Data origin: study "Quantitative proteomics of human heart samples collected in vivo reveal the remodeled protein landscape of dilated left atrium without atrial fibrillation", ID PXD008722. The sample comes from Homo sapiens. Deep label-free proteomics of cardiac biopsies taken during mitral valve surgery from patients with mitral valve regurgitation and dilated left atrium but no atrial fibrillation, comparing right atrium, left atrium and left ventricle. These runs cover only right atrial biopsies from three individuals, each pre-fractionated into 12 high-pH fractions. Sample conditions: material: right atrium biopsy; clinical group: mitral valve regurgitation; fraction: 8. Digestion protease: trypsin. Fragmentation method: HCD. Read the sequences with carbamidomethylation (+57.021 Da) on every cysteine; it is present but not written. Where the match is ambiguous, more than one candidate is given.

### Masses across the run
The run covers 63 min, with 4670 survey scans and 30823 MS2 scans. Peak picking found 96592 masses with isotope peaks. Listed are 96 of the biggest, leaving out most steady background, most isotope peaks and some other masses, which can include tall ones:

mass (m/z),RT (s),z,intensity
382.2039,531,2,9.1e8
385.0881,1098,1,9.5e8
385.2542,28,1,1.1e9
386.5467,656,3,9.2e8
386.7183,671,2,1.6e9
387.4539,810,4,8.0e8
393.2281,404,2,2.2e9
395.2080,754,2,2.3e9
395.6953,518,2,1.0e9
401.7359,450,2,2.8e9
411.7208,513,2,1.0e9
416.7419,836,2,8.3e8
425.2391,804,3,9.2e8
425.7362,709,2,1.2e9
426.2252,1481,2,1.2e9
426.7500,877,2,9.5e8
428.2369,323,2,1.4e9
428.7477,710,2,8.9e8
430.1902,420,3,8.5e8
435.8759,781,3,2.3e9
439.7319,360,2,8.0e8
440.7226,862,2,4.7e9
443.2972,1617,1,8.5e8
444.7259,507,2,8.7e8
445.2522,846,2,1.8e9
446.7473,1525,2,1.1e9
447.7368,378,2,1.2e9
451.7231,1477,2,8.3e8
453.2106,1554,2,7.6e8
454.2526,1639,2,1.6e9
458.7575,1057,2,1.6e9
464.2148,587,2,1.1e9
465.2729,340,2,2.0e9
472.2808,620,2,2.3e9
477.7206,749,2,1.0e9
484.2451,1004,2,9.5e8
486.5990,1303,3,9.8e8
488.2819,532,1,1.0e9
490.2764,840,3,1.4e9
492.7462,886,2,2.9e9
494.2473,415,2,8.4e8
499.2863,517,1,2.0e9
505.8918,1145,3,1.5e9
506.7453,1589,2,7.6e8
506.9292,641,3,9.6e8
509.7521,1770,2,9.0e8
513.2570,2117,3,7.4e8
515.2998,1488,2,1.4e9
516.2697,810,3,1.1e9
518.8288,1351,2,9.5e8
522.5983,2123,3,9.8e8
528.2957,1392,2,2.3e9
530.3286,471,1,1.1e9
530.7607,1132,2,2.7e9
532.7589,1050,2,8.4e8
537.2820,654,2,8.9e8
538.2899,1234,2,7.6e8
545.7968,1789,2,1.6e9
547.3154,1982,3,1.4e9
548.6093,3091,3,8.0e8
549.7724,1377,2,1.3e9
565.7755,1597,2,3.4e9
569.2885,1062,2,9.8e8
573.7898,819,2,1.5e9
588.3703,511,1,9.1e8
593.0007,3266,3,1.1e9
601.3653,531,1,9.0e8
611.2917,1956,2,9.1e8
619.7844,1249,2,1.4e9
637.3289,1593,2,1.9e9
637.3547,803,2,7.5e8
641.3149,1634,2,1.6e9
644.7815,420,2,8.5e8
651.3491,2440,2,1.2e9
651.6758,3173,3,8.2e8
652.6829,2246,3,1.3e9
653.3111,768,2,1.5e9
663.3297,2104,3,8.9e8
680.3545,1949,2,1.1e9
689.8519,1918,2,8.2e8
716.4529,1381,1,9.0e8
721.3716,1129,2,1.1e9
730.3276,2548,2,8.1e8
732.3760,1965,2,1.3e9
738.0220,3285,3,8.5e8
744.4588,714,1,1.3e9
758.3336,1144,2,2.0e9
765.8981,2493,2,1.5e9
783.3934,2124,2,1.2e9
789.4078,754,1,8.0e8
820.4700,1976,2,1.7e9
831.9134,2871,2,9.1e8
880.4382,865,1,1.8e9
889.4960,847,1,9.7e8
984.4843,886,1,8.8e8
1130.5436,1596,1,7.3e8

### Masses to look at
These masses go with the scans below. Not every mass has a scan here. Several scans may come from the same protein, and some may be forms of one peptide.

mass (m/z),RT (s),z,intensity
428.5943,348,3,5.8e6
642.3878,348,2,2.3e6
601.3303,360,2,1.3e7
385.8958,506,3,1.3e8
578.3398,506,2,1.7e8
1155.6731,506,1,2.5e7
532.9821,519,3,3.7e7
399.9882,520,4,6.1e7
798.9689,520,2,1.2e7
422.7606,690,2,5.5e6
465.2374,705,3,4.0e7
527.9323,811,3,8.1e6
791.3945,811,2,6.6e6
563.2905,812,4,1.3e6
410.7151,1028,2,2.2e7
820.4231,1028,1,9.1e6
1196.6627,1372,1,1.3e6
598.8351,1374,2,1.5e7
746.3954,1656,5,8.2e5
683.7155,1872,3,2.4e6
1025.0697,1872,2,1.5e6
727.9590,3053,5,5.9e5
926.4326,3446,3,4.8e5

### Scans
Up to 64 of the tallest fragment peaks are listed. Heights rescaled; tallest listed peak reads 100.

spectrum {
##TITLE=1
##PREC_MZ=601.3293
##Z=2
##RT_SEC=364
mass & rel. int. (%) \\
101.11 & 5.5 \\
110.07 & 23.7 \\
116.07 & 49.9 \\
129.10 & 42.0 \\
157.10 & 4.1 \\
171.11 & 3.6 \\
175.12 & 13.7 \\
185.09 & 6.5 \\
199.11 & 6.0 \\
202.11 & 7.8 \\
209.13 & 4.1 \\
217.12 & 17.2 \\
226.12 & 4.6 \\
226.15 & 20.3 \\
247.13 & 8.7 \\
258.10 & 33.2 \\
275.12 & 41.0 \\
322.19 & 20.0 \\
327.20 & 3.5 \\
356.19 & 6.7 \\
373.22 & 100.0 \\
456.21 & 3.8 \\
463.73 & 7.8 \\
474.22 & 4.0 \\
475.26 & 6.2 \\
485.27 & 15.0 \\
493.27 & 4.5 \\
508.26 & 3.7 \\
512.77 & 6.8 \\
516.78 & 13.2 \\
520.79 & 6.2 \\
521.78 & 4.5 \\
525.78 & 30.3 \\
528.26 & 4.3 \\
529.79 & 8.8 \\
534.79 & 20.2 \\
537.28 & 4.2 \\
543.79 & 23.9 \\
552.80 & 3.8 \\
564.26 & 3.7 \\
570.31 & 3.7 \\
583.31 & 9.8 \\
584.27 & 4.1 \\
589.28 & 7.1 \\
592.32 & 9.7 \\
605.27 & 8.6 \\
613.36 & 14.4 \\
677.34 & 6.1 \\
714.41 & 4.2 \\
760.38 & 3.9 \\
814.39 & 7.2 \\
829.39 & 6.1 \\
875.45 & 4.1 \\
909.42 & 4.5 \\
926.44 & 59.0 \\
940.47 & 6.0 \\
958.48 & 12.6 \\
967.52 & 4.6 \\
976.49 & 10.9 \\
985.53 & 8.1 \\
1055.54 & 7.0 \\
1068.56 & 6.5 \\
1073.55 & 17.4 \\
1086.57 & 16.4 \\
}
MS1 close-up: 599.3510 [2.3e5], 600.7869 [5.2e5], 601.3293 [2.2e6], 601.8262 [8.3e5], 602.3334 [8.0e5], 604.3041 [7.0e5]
Explained peaks: 101.11 = a1; 116.07 = y1; 199.11 = y2-H2O; 209.13 = b2-NH3; 217.12 = y2; 226.15 = b2; 327.20 = b3; 474.22 = y5-H2O; 485.27 = b5; 493.27 = b10 2+; 534.79 = b11-H2O 2+; 537.28 = y11 2+; 543.79 = b11 2+; 589.28 = y6; 592.32 = p-H2O 2+; 613.36 = b6; 875.45 = y9; 958.48 = y10-H2O; 967.52 = b10-H2O; 976.49 = y10; 985.53 = b10; 1055.54 = y11-H2O; 1068.56 = b11-H2O; 1073.55 = y11; 1086.57 = b11
Plausible peptides:
#1 KPTSAKPSSTTP [90%]
From: Microtubule-associated protein 4 (MAP4, P27816)

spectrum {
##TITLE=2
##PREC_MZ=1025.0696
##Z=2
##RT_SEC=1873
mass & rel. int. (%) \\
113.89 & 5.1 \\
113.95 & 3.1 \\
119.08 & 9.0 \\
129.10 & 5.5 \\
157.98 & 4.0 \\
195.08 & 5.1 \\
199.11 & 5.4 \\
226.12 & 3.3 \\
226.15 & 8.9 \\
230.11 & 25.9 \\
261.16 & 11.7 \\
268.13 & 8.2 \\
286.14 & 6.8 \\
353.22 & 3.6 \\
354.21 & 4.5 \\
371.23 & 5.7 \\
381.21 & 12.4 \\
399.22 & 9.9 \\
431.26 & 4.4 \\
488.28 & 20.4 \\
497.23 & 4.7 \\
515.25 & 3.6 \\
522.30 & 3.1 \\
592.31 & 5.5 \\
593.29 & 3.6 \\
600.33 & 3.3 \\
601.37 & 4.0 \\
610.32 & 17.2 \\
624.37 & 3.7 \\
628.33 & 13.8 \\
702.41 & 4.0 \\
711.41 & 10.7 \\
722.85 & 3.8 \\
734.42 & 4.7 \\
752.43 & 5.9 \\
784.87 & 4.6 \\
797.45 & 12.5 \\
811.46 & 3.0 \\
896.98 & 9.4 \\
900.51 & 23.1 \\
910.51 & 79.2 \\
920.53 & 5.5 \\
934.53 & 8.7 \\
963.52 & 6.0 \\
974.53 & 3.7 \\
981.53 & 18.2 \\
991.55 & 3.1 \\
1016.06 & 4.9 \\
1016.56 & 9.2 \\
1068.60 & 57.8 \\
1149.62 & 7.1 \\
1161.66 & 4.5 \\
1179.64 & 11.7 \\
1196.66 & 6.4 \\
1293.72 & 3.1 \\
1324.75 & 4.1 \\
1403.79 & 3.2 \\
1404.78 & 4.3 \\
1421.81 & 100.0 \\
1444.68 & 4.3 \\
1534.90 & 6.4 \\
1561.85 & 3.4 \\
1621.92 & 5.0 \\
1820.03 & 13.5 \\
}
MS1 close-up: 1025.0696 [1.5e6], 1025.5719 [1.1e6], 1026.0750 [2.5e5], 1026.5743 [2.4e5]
Explained peaks: 129.10 = y1-H2O; 199.11 = int PT; 226.12 = int QP; 226.15 = int PK; 230.11 = b2; 261.16 = y2; 268.13 = int PTS-H2O; 286.14 = int PTS; 354.21 = int PKQ; 399.22 = int PTSL; 431.26 = y4; 488.28 = y5; 497.23 = b5-H2O; 515.25 = b5; 522.30 = int PKQPA; 600.33 = a6; 601.37 = y6; 610.32 = b6-H2O; 624.37 = int PTSLPK; 628.33 = b6; 702.41 = y7; 711.41 = y14 2+; 811.46 = y16 2+; 900.51 = y9; 910.51 = y18 2+; 963.52 = b9-H2O; 981.53 = b9; 1016.06 = p-H2O 2+; 1016.56 = p-NH3 2+; 1068.60 = y11; 1149.62 = b11; 1179.64 = y12-NH3; 1196.66 = y12; 1324.75 = y13; 1403.79 = y14-H2O; 1404.78 = y14-NH3; 1421.81 = y14; 1534.90 = y15; 1561.85 = b15; 1621.92 = y16; 1820.03 = y18
Plausible peptides:
#1 TQPTSLPKQPAPTTIGGLNK [99%]
From: Microtubule-associated protein 4 (MAP4, P27816)

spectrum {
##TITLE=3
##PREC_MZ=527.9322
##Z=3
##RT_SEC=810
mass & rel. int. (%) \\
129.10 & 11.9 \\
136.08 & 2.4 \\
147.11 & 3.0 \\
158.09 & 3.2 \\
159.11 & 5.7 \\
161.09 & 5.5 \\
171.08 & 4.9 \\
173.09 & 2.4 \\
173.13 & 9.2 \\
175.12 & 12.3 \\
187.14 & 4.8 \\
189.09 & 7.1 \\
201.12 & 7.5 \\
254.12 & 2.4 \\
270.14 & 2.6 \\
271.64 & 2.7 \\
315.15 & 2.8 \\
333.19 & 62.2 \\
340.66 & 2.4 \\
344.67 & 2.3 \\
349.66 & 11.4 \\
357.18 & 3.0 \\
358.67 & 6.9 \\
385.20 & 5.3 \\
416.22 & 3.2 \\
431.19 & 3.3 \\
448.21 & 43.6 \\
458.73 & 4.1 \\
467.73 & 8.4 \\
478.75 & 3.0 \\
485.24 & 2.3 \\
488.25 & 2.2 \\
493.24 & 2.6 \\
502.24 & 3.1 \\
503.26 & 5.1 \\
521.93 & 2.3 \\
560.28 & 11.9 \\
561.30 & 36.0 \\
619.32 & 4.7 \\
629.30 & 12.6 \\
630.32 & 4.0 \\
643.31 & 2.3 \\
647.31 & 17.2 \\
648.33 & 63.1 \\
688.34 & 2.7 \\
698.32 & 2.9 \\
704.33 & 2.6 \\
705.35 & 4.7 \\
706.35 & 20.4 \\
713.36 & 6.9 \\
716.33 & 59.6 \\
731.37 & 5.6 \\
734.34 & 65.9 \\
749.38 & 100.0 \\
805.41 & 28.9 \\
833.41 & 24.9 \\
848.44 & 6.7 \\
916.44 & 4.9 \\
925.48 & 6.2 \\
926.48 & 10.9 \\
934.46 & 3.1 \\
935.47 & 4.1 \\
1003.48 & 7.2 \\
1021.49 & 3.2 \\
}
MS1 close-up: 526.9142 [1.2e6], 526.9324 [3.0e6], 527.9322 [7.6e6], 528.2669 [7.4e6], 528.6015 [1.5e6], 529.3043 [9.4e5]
Explained peaks: 158.09 = y1-NH3; 161.09 = int TS-CO; 171.08 = int TS-H2O; 173.09 = int TA; 173.13 = int VT-CO; 175.12 = y1; 189.09 = int TS; 201.12 = int VT; 271.64 = b6-H2O 2+; 315.15 = b7-H2O 2+; 333.19 = y3; 358.67 = b8-H2O 2+; 416.22 = b4; 431.19 = y4-NH3; 448.21 = y4; 458.73 = b10-H2O 2+; 467.73 = b10 2+; 485.24 = b5-H2O; 502.24 = b11-H2O 2+; 503.26 = b5; 521.93 = p-H2O 3+; 560.28 = b6; 561.30 = y5; 619.32 = a7; 629.30 = b7-H2O; 630.32 = y6-H2O; 647.31 = b7; 648.33 = y6; 704.33 = b15 2+; 706.35 = a8; 716.33 = b8-H2O; 731.37 = y7-H2O; 734.34 = b8; 749.38 = y7; 805.41 = a9; 833.41 = b9; 848.44 = y8; 916.44 = b10-H2O; 934.46 = b10; 1003.48 = b11-H2O; 1021.49 = b11
Plausible peptides:
#1 SRTASGSSVTSLDGTR [98%]
From: Protein NDRG1 (NDRG1, Q92597)

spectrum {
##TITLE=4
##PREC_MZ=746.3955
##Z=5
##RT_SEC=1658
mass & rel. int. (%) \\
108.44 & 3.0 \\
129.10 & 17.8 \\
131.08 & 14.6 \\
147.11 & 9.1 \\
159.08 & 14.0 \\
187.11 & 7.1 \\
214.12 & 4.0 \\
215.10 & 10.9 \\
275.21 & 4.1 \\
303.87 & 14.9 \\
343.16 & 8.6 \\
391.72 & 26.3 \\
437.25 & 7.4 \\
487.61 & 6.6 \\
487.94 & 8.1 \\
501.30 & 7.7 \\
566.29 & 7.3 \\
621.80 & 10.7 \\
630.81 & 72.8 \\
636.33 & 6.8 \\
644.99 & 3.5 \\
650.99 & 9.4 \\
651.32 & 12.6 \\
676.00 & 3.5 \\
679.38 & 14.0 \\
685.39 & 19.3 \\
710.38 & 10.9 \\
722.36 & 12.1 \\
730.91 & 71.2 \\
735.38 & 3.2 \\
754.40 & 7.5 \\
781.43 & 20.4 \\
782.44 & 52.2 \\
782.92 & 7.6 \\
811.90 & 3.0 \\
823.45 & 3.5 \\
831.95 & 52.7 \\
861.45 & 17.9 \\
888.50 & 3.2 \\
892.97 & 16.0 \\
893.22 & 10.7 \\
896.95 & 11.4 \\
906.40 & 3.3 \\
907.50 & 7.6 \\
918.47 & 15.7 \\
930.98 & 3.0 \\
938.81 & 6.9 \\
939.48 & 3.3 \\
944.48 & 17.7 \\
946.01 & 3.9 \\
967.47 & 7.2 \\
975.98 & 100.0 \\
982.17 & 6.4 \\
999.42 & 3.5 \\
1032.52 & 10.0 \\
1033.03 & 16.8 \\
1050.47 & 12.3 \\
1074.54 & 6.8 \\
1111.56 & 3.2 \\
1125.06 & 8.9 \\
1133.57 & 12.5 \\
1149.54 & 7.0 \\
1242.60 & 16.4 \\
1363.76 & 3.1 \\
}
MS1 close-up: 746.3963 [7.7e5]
Explained peaks: 129.10 = y1-H2O; 131.08 = a2; 147.11 = y1; 159.08 = b2; 187.11 = int VS; 275.21 = y2; 343.16 = int NDI; 391.72 = y7 2+; 437.25 = int PPNK; 487.61 = y13 3+; 487.94 = y13 3+ isotope; 501.30 = y4; 566.29 = int PPNKE; 636.33 = int PPSPEK; 650.99 = b20 3+; 651.32 = b20 3+ isotope; 679.38 = int PPNKEL; 685.39 = y6; 710.38 = b14 2+; 722.36 = b22 3+; 730.91 = y13 2+; 781.43 = y14 2+; 782.44 = y7; 823.45 = y15-NH3 2+; 831.95 = y15 2+; 861.45 = b18 2+; 888.50 = y16 2+; 918.47 = b19 2+; 944.48 = b28 3+; 946.01 = y17 2+; 967.47 = b20-NH3 2+; 975.98 = b20 2+; 982.17 = b29 3+; 1032.52 = b21 2+; 1033.03 = b21 2+ isotope; 1074.54 = b22-NH3 2+; 1125.06 = b23-NH3 2+; 1133.57 = b23 2+; 1363.76 = y12
Plausible peptides:
#1 SAGIARPEEGRPVVSGTGNDITTPPNKELPPSPEKK selected as M+2 [90%]
From: a variant or close relative of Microtubule-associated protein 4 (MAP4, P27816)

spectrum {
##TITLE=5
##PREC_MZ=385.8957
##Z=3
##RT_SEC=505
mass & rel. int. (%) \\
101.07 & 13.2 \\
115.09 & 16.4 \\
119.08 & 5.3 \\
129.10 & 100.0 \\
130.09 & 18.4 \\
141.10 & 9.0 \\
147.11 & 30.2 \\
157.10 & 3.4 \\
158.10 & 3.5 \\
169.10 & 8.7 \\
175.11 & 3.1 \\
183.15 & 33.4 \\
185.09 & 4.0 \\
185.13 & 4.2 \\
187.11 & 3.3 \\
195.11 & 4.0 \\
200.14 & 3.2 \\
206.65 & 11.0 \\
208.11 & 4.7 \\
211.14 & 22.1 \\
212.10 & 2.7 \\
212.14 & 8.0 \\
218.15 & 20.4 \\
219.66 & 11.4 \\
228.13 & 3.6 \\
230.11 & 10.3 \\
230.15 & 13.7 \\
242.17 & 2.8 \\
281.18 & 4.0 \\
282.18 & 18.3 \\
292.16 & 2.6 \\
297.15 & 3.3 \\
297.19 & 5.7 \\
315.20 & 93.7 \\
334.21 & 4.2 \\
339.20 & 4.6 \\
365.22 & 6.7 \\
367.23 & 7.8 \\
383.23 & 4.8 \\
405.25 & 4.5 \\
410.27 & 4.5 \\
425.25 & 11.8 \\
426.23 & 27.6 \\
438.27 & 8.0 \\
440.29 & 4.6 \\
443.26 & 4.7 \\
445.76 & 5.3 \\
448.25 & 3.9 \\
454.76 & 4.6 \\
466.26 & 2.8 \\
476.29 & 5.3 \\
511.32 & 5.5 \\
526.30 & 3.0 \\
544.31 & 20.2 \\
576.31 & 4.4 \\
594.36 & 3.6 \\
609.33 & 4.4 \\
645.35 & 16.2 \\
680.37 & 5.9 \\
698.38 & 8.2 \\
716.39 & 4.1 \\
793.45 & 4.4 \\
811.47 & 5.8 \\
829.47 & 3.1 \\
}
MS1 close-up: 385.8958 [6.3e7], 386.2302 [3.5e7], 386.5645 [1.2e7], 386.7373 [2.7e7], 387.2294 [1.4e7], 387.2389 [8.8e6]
Explained peaks: 101.07 = immonium Q; 129.10 = y1-H2O; 130.09 = y1-NH3; 141.10 = int PA-CO; 147.11 = y1; 158.10 = y3 2+; 169.10 = int PA; 183.15 = int PL-CO; 185.13 = int LA; 200.14 = y2-H2O; 211.14 = int PL; 212.10 = int TQ-H2O; 212.14 = b2-H2O; 218.15 = y2; 230.11 = int TQ; 230.15 = b2; 282.18 = int PLA; 297.15 = int QPA; 297.19 = y3-H2O; 315.20 = y3; 383.23 = int PLAT; 410.27 = int KPLA; 425.25 = y4-H2O; 426.23 = y4-NH3; 440.29 = b4; 443.26 = y4; 454.76 = y9-H2O 2+; 511.32 = b5; 526.30 = y5-H2O; 544.31 = y5; 594.36 = b6-H2O; 645.35 = y6; 698.38 = y7-H2O; 716.39 = y7; 811.47 = y8-H2O; 829.47 = y8
Plausible peptides:
#1 TKPLATTQPAK [99%]
From: Microtubule-associated protein 4 (MAP4, P27816)

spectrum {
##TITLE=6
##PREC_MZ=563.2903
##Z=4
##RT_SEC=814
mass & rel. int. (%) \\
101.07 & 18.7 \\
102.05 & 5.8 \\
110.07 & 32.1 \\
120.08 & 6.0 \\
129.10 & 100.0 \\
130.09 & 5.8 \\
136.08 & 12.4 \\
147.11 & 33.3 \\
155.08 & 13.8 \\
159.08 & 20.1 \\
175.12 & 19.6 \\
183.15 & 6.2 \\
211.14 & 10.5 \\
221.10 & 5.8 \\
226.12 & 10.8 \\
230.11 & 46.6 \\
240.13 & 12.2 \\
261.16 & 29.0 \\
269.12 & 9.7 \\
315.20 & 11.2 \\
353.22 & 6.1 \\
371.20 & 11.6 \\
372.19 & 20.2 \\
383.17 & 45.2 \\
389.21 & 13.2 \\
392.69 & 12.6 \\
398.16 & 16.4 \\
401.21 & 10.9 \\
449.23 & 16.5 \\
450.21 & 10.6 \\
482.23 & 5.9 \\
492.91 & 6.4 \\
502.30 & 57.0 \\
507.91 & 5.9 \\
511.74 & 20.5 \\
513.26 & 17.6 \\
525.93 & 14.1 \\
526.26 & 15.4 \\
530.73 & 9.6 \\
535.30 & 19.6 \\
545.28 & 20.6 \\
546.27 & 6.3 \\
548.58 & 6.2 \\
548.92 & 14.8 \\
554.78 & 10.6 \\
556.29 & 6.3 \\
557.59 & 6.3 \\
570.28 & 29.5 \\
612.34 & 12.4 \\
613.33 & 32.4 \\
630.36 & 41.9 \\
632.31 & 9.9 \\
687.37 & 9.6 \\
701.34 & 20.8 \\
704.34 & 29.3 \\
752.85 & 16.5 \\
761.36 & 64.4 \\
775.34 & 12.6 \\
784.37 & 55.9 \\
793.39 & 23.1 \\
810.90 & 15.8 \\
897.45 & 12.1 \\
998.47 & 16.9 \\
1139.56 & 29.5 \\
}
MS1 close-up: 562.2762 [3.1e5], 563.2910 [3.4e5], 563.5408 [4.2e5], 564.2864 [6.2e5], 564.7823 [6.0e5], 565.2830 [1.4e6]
Explained peaks: 101.07 = immonium Q; 110.07 = immonium H; 129.10 = y1-H2O; 130.09 = y1-NH3; 147.11 = y1; 261.16 = y2; 269.12 = int PGGG; 371.20 = y3-H2O; 372.19 = y3-NH3; 383.17 = int PGGGN; 389.21 = y3; 482.23 = int PGGGNV; 502.30 = y4; 507.91 = b15 3+; 511.74 = b9-H2O 2+; 570.28 = b10 2+; 613.33 = y5-NH3; 630.36 = y5; 704.34 = b14 2+; 752.85 = b15-NH3 2+; 761.36 = b15 2+; 775.34 = b7; 810.90 = b16 2+; 1139.56 = b10
Plausible peptides:
#1 CGSKDNIKHVPGGGNVQIQNK [90%]
From: Microtubule-associated protein 4 (MAP4, P27816)

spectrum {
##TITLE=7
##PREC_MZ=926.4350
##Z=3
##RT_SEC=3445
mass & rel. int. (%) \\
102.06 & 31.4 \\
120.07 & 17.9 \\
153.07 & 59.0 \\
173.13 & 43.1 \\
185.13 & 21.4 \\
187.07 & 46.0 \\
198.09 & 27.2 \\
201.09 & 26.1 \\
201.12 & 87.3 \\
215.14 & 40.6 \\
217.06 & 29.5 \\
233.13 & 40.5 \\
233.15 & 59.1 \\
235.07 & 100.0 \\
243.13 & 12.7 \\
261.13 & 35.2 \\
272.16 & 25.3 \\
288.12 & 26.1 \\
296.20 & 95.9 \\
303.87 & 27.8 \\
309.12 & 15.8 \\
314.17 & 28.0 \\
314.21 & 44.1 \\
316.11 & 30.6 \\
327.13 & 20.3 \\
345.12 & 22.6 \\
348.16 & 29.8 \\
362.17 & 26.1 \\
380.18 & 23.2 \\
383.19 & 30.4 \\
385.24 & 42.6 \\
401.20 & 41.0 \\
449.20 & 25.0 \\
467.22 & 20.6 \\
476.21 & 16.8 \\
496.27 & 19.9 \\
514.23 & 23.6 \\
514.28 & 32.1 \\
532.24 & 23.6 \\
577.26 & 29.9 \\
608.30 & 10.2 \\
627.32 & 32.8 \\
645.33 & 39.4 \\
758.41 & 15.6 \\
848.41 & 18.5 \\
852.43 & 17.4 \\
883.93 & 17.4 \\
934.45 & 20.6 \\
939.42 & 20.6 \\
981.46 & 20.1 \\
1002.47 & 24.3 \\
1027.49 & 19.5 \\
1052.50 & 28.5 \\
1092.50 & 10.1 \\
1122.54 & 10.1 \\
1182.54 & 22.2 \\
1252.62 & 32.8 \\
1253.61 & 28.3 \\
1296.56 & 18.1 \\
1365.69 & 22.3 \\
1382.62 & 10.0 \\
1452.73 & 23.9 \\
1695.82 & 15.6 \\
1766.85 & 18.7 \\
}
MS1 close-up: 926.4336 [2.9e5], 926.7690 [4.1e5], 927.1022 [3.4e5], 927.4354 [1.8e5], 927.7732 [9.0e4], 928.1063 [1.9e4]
Explained peaks: 102.06 = y1-H2O; 120.07 = y1; 173.13 = a2; 185.13 = int LA; 187.07 = int DA; 201.09 = int AE; 201.12 = b2; 215.14 = y2-H2O; 217.06 = int SM(ox)-H2O; 233.13 = int M(ox)L-CO; 233.15 = y2; 235.07 = int SM(ox); 243.13 = int LE; 261.13 = int M(ox)L; 272.16 = int SLA; 288.12 = int DAT; 296.20 = b3-H2O; 314.17 = int LAE; 314.21 = b3; 316.11 = int GEE; 348.16 = int SM(ox)L; 362.17 = y3-H2O; 380.18 = y3; 385.24 = b4; 401.20 = int SLAE; 449.20 = y4-H2O; 467.22 = y4; 496.27 = b5-H2O; 514.28 = b5; 577.26 = y6-H2O; 627.32 = b6-H2O; 645.33 = b6; 758.41 = b7; 848.41 = b15 2+; 883.93 = b16 2+; 934.45 = b17 2+; 1002.47 = b9; 1027.49 = b19 2+; 1252.62 = b11; 1365.69 = b12; 1452.73 = b13; 1695.82 = b15; 1766.85 = b16
Plausible peptides:
#1 ISLAEMLEDLHISQDATGEEGASM(ox)LT [99%]
From: 60S ribosomal export protein NMD3 (NMD3, Q96D46)

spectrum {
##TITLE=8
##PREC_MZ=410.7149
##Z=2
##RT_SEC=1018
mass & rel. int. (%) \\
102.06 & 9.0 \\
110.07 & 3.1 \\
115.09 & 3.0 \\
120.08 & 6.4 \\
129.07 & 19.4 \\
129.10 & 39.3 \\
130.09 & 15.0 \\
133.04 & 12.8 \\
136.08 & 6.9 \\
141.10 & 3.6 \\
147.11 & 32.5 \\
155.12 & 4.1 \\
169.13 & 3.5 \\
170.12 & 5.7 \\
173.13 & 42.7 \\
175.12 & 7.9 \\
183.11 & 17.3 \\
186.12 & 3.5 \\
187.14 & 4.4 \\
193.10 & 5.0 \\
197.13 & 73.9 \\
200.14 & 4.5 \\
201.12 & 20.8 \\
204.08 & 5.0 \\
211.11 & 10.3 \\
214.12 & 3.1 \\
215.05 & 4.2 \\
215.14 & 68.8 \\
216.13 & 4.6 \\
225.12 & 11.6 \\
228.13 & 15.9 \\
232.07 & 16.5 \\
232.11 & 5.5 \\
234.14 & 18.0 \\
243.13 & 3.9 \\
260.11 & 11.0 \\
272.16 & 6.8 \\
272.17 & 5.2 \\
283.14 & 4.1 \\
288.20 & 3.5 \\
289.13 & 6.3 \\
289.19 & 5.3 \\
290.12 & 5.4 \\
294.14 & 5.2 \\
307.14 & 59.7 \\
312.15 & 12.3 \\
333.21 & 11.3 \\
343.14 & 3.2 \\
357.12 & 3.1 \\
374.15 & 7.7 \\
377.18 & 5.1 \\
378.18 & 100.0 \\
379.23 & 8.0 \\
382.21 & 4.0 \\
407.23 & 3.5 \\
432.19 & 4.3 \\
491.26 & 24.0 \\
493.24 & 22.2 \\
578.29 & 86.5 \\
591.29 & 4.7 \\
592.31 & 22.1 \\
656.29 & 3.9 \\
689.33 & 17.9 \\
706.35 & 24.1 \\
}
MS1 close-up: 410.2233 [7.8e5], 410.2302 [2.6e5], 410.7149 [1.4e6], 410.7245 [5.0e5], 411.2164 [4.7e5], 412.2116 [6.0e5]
Explained peaks: 102.06 = a1; 129.10 = y1-H2O; 130.09 = y1-NH3; 133.04 = immonium C(cam); 147.11 = y1; 173.13 = int IS-CO; 183.11 = int IS-H2O; 201.12 = int IS; 204.08 = int AC-CO; 215.14 = a2; 225.12 = b2-H2O; 232.07 = int AC; 243.13 = b2; 289.13 = y2-H2O; 290.12 = y2-NH3; 307.14 = y2; 312.15 = b3-H2O; 378.18 = y3; 432.19 = int SLAC; 491.26 = y4; 578.29 = y5
Plausible peptides:
#1 EISLACK [98%]
From: a variant or close relative of Microtubule-associated protein 4 (MAP4, P27816)
Looks chimeric with: LNVCVSK [z=2] - 228.13 = b2; 234.14 = y2; 333.21 = y3; 493.24 = y4; 592.31 = y5; 706.35 = y6

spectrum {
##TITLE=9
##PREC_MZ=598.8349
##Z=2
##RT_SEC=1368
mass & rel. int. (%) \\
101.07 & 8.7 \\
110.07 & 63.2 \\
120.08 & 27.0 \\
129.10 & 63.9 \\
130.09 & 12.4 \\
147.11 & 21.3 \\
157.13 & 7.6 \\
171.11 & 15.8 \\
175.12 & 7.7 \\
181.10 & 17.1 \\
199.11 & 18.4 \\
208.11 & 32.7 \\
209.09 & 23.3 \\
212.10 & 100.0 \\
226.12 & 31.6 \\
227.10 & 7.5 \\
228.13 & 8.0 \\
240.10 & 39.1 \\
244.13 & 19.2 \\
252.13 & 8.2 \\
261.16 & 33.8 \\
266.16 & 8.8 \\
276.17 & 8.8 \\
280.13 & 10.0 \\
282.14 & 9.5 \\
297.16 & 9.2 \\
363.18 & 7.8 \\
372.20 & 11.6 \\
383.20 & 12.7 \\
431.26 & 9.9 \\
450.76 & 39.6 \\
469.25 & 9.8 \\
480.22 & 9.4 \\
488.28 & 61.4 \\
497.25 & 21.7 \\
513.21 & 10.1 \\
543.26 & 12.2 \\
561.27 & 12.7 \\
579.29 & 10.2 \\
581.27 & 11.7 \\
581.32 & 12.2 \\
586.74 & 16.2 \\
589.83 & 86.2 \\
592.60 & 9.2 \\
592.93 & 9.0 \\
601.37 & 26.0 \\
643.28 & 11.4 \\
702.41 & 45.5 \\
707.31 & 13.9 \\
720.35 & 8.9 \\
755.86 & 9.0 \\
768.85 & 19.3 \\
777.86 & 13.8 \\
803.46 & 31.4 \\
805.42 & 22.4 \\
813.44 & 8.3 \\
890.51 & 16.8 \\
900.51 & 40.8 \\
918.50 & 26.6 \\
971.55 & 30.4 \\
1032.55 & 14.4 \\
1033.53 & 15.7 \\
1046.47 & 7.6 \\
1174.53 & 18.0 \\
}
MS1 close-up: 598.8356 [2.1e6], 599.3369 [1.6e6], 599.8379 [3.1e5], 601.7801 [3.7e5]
Against scan 2, this peptide measures about 852.47 Da lighter. Recurring here: scan 2's y2, y4, y5, y6, y7 and y9. Shifted by that mass: that scan's b11 to 297.16 (b3 here).
Explained peaks: 101.07 = a1; 129.10 = y1-H2O; 130.09 = y1-NH3; 147.11 = y1; 171.11 = int IG; 181.10 = int PT-H2O; 199.11 = int PT; 208.11 = b2-H2O; 209.09 = b2-NH3; 226.12 = b2; 228.13 = int LN; 244.13 = y2-NH3; 261.16 = y2; 280.13 = b3-NH3; 297.16 = b3; 431.26 = y4; 450.76 = y9 2+; 488.28 = y5; 581.32 = int PAPTTI; 589.83 = p-H2O 2+; 601.37 = y6; 702.41 = y7; 803.46 = y8; 805.42 = b9-H2O; 900.51 = y9; 918.50 = b10-H2O; 971.55 = y10; 1032.55 = b11-H2O; 1033.53 = b11-NH3
Plausible peptides:
#1 QPAPTTIGGLNK [99%]
From: Microtubule-associated protein 4 (MAP4, P27816)

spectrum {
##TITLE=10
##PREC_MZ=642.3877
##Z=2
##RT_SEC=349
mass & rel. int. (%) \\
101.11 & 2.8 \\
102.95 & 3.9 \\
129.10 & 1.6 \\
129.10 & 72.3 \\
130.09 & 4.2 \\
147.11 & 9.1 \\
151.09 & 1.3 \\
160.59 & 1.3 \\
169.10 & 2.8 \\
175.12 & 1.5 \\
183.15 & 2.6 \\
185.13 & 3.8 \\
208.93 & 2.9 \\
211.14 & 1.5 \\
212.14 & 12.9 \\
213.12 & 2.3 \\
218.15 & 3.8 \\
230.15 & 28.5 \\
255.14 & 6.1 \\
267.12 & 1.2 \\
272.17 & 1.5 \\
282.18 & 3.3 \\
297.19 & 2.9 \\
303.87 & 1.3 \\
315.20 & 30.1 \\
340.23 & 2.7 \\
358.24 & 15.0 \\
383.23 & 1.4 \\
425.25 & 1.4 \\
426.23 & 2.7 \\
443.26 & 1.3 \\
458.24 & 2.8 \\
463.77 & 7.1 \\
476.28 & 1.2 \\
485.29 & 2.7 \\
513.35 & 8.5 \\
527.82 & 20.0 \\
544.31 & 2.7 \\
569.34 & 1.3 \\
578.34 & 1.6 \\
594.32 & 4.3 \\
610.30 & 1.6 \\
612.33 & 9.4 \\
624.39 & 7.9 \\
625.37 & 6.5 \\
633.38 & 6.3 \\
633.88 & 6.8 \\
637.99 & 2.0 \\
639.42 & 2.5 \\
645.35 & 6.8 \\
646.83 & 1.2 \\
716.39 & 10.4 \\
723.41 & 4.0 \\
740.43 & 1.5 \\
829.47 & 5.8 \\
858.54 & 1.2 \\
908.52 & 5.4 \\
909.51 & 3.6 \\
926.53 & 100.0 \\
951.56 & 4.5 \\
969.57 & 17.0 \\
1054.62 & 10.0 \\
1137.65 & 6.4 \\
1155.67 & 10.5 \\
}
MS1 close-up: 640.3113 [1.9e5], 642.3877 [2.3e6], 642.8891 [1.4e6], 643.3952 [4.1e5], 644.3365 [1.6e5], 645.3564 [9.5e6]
Relative to scan 5, this peptide measures about 128.10 Da heavier. The peaks in common include scan 5's y1, y2, y3, y4, y5, y6, y7 and y8. Shifted by that mass: that scan's b2 to 358.24 (b3 here), b5 to 639.42 (b6 here).
Explained peaks: 101.11 = a1; 129.10 = y1-H2O; 130.09 = y1-NH3; 147.11 = y1; 169.10 = int PA; 183.15 = int PL-CO; 185.13 = int LA; 211.14 = int PL; 212.14 = b2-H2O; 213.12 = b2-NH3; 218.15 = y2; 230.15 = b2; 282.18 = int PLA; 297.19 = y3-H2O; 315.20 = y3; 340.23 = b3-H2O; 358.24 = b3; 383.23 = int PLAT; 425.25 = y4-H2O; 426.23 = y4-NH3; 443.26 = y4; 463.77 = y9 2+; 476.28 = b9-H2O 2+; 485.29 = b9 2+; 527.82 = y10 2+; 544.31 = y5; 569.34 = b11 2+; 578.34 = y11 2+; 612.33 = int PLATTQ; 633.38 = p-H2O 2+; 633.88 = p-NH3 2+; 639.42 = b6; 645.35 = y6; 716.39 = y7; 829.47 = y8; 908.52 = y9-H2O; 926.53 = y9; 951.56 = b9-H2O; 969.57 = b9; 1054.62 = y10; 1137.65 = b11; 1155.67 = y11
Plausible peptides:
#1 KTKPLATTQPAK [99%]
From: Microtubule-associated protein 4 (MAP4, P27816)

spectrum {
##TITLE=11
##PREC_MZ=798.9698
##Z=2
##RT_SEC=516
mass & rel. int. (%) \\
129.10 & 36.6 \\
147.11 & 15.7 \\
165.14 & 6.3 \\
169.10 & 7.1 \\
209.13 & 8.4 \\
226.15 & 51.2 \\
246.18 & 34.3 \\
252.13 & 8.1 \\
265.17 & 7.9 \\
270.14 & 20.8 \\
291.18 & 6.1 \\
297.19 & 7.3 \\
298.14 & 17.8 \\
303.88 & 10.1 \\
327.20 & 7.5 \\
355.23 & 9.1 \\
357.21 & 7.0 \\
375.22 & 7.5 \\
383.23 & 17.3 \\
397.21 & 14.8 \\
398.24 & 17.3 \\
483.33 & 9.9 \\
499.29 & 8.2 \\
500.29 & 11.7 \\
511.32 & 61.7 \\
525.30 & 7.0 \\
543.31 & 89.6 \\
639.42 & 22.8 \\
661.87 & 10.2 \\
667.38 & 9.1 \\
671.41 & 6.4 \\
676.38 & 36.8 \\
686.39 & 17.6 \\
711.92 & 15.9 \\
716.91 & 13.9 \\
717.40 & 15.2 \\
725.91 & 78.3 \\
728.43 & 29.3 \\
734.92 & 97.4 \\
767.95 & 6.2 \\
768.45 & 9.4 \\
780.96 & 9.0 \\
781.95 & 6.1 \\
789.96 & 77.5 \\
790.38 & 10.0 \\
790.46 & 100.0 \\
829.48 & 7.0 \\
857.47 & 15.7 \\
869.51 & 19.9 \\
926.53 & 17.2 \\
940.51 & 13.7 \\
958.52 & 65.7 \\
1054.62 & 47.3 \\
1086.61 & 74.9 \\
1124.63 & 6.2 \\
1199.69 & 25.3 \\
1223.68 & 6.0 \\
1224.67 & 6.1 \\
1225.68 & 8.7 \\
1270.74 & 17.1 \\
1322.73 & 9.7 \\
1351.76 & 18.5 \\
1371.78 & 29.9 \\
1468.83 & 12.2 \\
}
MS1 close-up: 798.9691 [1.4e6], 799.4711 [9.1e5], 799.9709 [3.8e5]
Explained peaks: 129.10 = y1-H2O; 147.11 = y1; 169.10 = int PA; 209.13 = b2-NH3; 226.15 = b2; 246.18 = y2; 252.13 = int PTA-H2O; 270.14 = int PTA; 297.19 = int KPA; 298.14 = int PAE; 327.20 = b3; 357.21 = y3-H2O; 375.22 = y3; 383.23 = int PTAI; 397.21 = int PAEV; 398.24 = b4; 483.33 = a5; 511.32 = b5; 525.30 = y5-H2O; 543.31 = y5; 639.42 = b6; 667.38 = b13-H2O 2+; 671.41 = y6; 676.38 = b13 2+; 686.39 = y13 2+; 716.91 = b14-H2O 2+; 717.40 = b14-NH3 2+; 725.91 = b14 2+; 728.43 = y7; 734.92 = y14 2+; 789.96 = p-H2O 2+; 790.46 = p-NH3 2+; 857.47 = y8; 869.51 = b8; 926.53 = b9; 940.51 = y9-H2O; 958.52 = y9; 1054.62 = b10; 1086.61 = y10; 1199.69 = y11; 1270.74 = y12; 1351.76 = b13; 1371.78 = y13; 1468.83 = y14
Plausible peptides:
#1 KPTAIKTEGKPAEVK [99%]
From: Microtubule-associated protein 4 (MAP4, P27816)

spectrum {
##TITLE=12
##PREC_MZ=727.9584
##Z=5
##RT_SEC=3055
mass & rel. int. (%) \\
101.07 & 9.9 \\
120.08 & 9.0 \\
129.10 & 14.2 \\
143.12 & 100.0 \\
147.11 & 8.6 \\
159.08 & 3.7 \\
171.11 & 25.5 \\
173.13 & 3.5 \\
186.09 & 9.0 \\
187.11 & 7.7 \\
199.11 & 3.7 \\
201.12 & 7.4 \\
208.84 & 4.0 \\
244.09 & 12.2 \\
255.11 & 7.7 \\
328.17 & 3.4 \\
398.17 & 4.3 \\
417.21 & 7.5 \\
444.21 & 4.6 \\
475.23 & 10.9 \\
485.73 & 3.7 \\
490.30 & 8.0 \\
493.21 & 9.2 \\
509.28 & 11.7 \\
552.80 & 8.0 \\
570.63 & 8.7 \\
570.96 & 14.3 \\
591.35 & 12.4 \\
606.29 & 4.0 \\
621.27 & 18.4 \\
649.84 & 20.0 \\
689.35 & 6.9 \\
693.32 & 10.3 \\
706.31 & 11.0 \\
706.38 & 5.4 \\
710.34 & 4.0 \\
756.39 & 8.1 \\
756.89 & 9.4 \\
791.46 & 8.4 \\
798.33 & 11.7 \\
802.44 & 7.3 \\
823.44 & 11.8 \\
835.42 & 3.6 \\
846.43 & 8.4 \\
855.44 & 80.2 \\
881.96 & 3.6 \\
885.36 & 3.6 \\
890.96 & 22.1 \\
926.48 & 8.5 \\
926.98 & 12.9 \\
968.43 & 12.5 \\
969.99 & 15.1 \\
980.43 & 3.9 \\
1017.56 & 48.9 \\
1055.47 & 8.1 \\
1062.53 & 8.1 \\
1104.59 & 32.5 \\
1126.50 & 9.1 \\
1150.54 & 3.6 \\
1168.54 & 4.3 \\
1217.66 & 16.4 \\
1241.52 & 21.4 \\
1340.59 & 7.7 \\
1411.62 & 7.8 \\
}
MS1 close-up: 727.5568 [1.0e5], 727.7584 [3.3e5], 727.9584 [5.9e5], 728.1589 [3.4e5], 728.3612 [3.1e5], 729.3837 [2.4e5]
Explained peaks: 101.07 = immonium Q; 120.08 = immonium F; 129.10 = y1-H2O; 143.12 = a2; 147.11 = y1; 159.08 = int SA; 171.11 = b2; 173.13 = int IS-CO; 186.09 = int GQ; 199.11 = int PT; 201.12 = int IS; 244.09 = int QD; 417.21 = int APTF; 444.21 = int SLQD; 490.30 = y5; 493.21 = int PTFM(ox); 509.28 = y10 2+; 552.80 = y11 2+; 570.63 = y16 3+; 570.96 = y16 3+ isotope; 591.35 = y6; 606.29 = int PTFM(ox)I; 693.32 = int PTFM(ox)IS; 706.31 = b13 2+; 756.39 = y14 2+; 756.89 = y14 2+ isotope; 791.46 = y8; 823.44 = y16-CH4SO 2+; 846.43 = y16-H2O 2+; 855.44 = y16 2+; 881.96 = y17-H2O 2+; 890.96 = y17 2+; 926.48 = y18 2+; 926.98 = y18 2+ isotope; 968.43 = b9; 969.99 = y19 2+; 1017.56 = y10; 1055.47 = b10; 1062.53 = y21 2+; 1104.59 = y11; 1150.54 = b11-H2O; 1168.54 = b11; 1217.66 = y12; 1411.62 = b13
Plausible peptides:
#1 GISEDSHLESLQDVGQSAAPTFM(ox)ISPETVTGTGKK selected as M+2 [95%]
From: Microtubule-associated protein 4 (MAP4, P27816)

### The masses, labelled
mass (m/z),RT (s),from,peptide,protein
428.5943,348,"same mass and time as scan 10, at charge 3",KTKPLATTQPAK,MAP4
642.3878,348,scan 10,KTKPLATTQPAK,MAP4
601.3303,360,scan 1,KPTSAKPSSTTP,MAP4
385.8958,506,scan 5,TKPLATTQPAK,MAP4
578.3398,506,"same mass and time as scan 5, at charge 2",TKPLATTQPAK,MAP4
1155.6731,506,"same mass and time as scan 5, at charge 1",TKPLATTQPAK,MAP4
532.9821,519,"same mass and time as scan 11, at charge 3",KPTAIKTEGKPAEVK,MAP4
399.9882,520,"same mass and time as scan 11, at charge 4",KPTAIKTEGKPAEVK,MAP4
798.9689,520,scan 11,KPTAIKTEGKPAEVK,MAP4
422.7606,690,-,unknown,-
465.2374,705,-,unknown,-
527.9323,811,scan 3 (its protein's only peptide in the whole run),SRTASGSSVTSLDGTR,NDRG1 (rests on one peptide)
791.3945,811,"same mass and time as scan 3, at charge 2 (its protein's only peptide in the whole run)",SRTASGSSVTSLDGTR,NDRG1 (rests on one peptide)
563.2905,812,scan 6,CGSKDNIKHVPGGGNVQIQNK,MAP4
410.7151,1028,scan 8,EISLACK,a variant or close relative of MAP4
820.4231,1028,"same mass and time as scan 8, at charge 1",EISLACK,a variant or close relative of MAP4
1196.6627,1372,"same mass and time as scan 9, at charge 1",QPAPTTIGGLNK,MAP4
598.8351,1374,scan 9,QPAPTTIGGLNK,MAP4
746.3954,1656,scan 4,SAGIARPEEGRPVVSGTGNDITTPPNKELPPSPEKK selected as M+2,a variant or close relative of MAP4
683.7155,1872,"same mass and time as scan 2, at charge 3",TQPTSLPKQPAPTTIGGLNK,MAP4
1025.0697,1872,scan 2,TQPTSLPKQPAPTTIGGLNK,MAP4
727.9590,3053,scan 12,GISEDSHLESLQDVGQSAAPTFM(ox)ISPETVTGTGKK selected as M+2,MAP4
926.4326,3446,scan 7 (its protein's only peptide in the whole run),ISLAEMLEDLHISQDATGEEGASM(ox)LT,NMD3 (rests on one peptide)

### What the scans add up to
- Scans 1, 2, 4, 5, 6, 8, 9, 10, 11 and 12: 10 peptides of Microtubule-associated protein 4 (MAP4, P27816) or of its close relatives.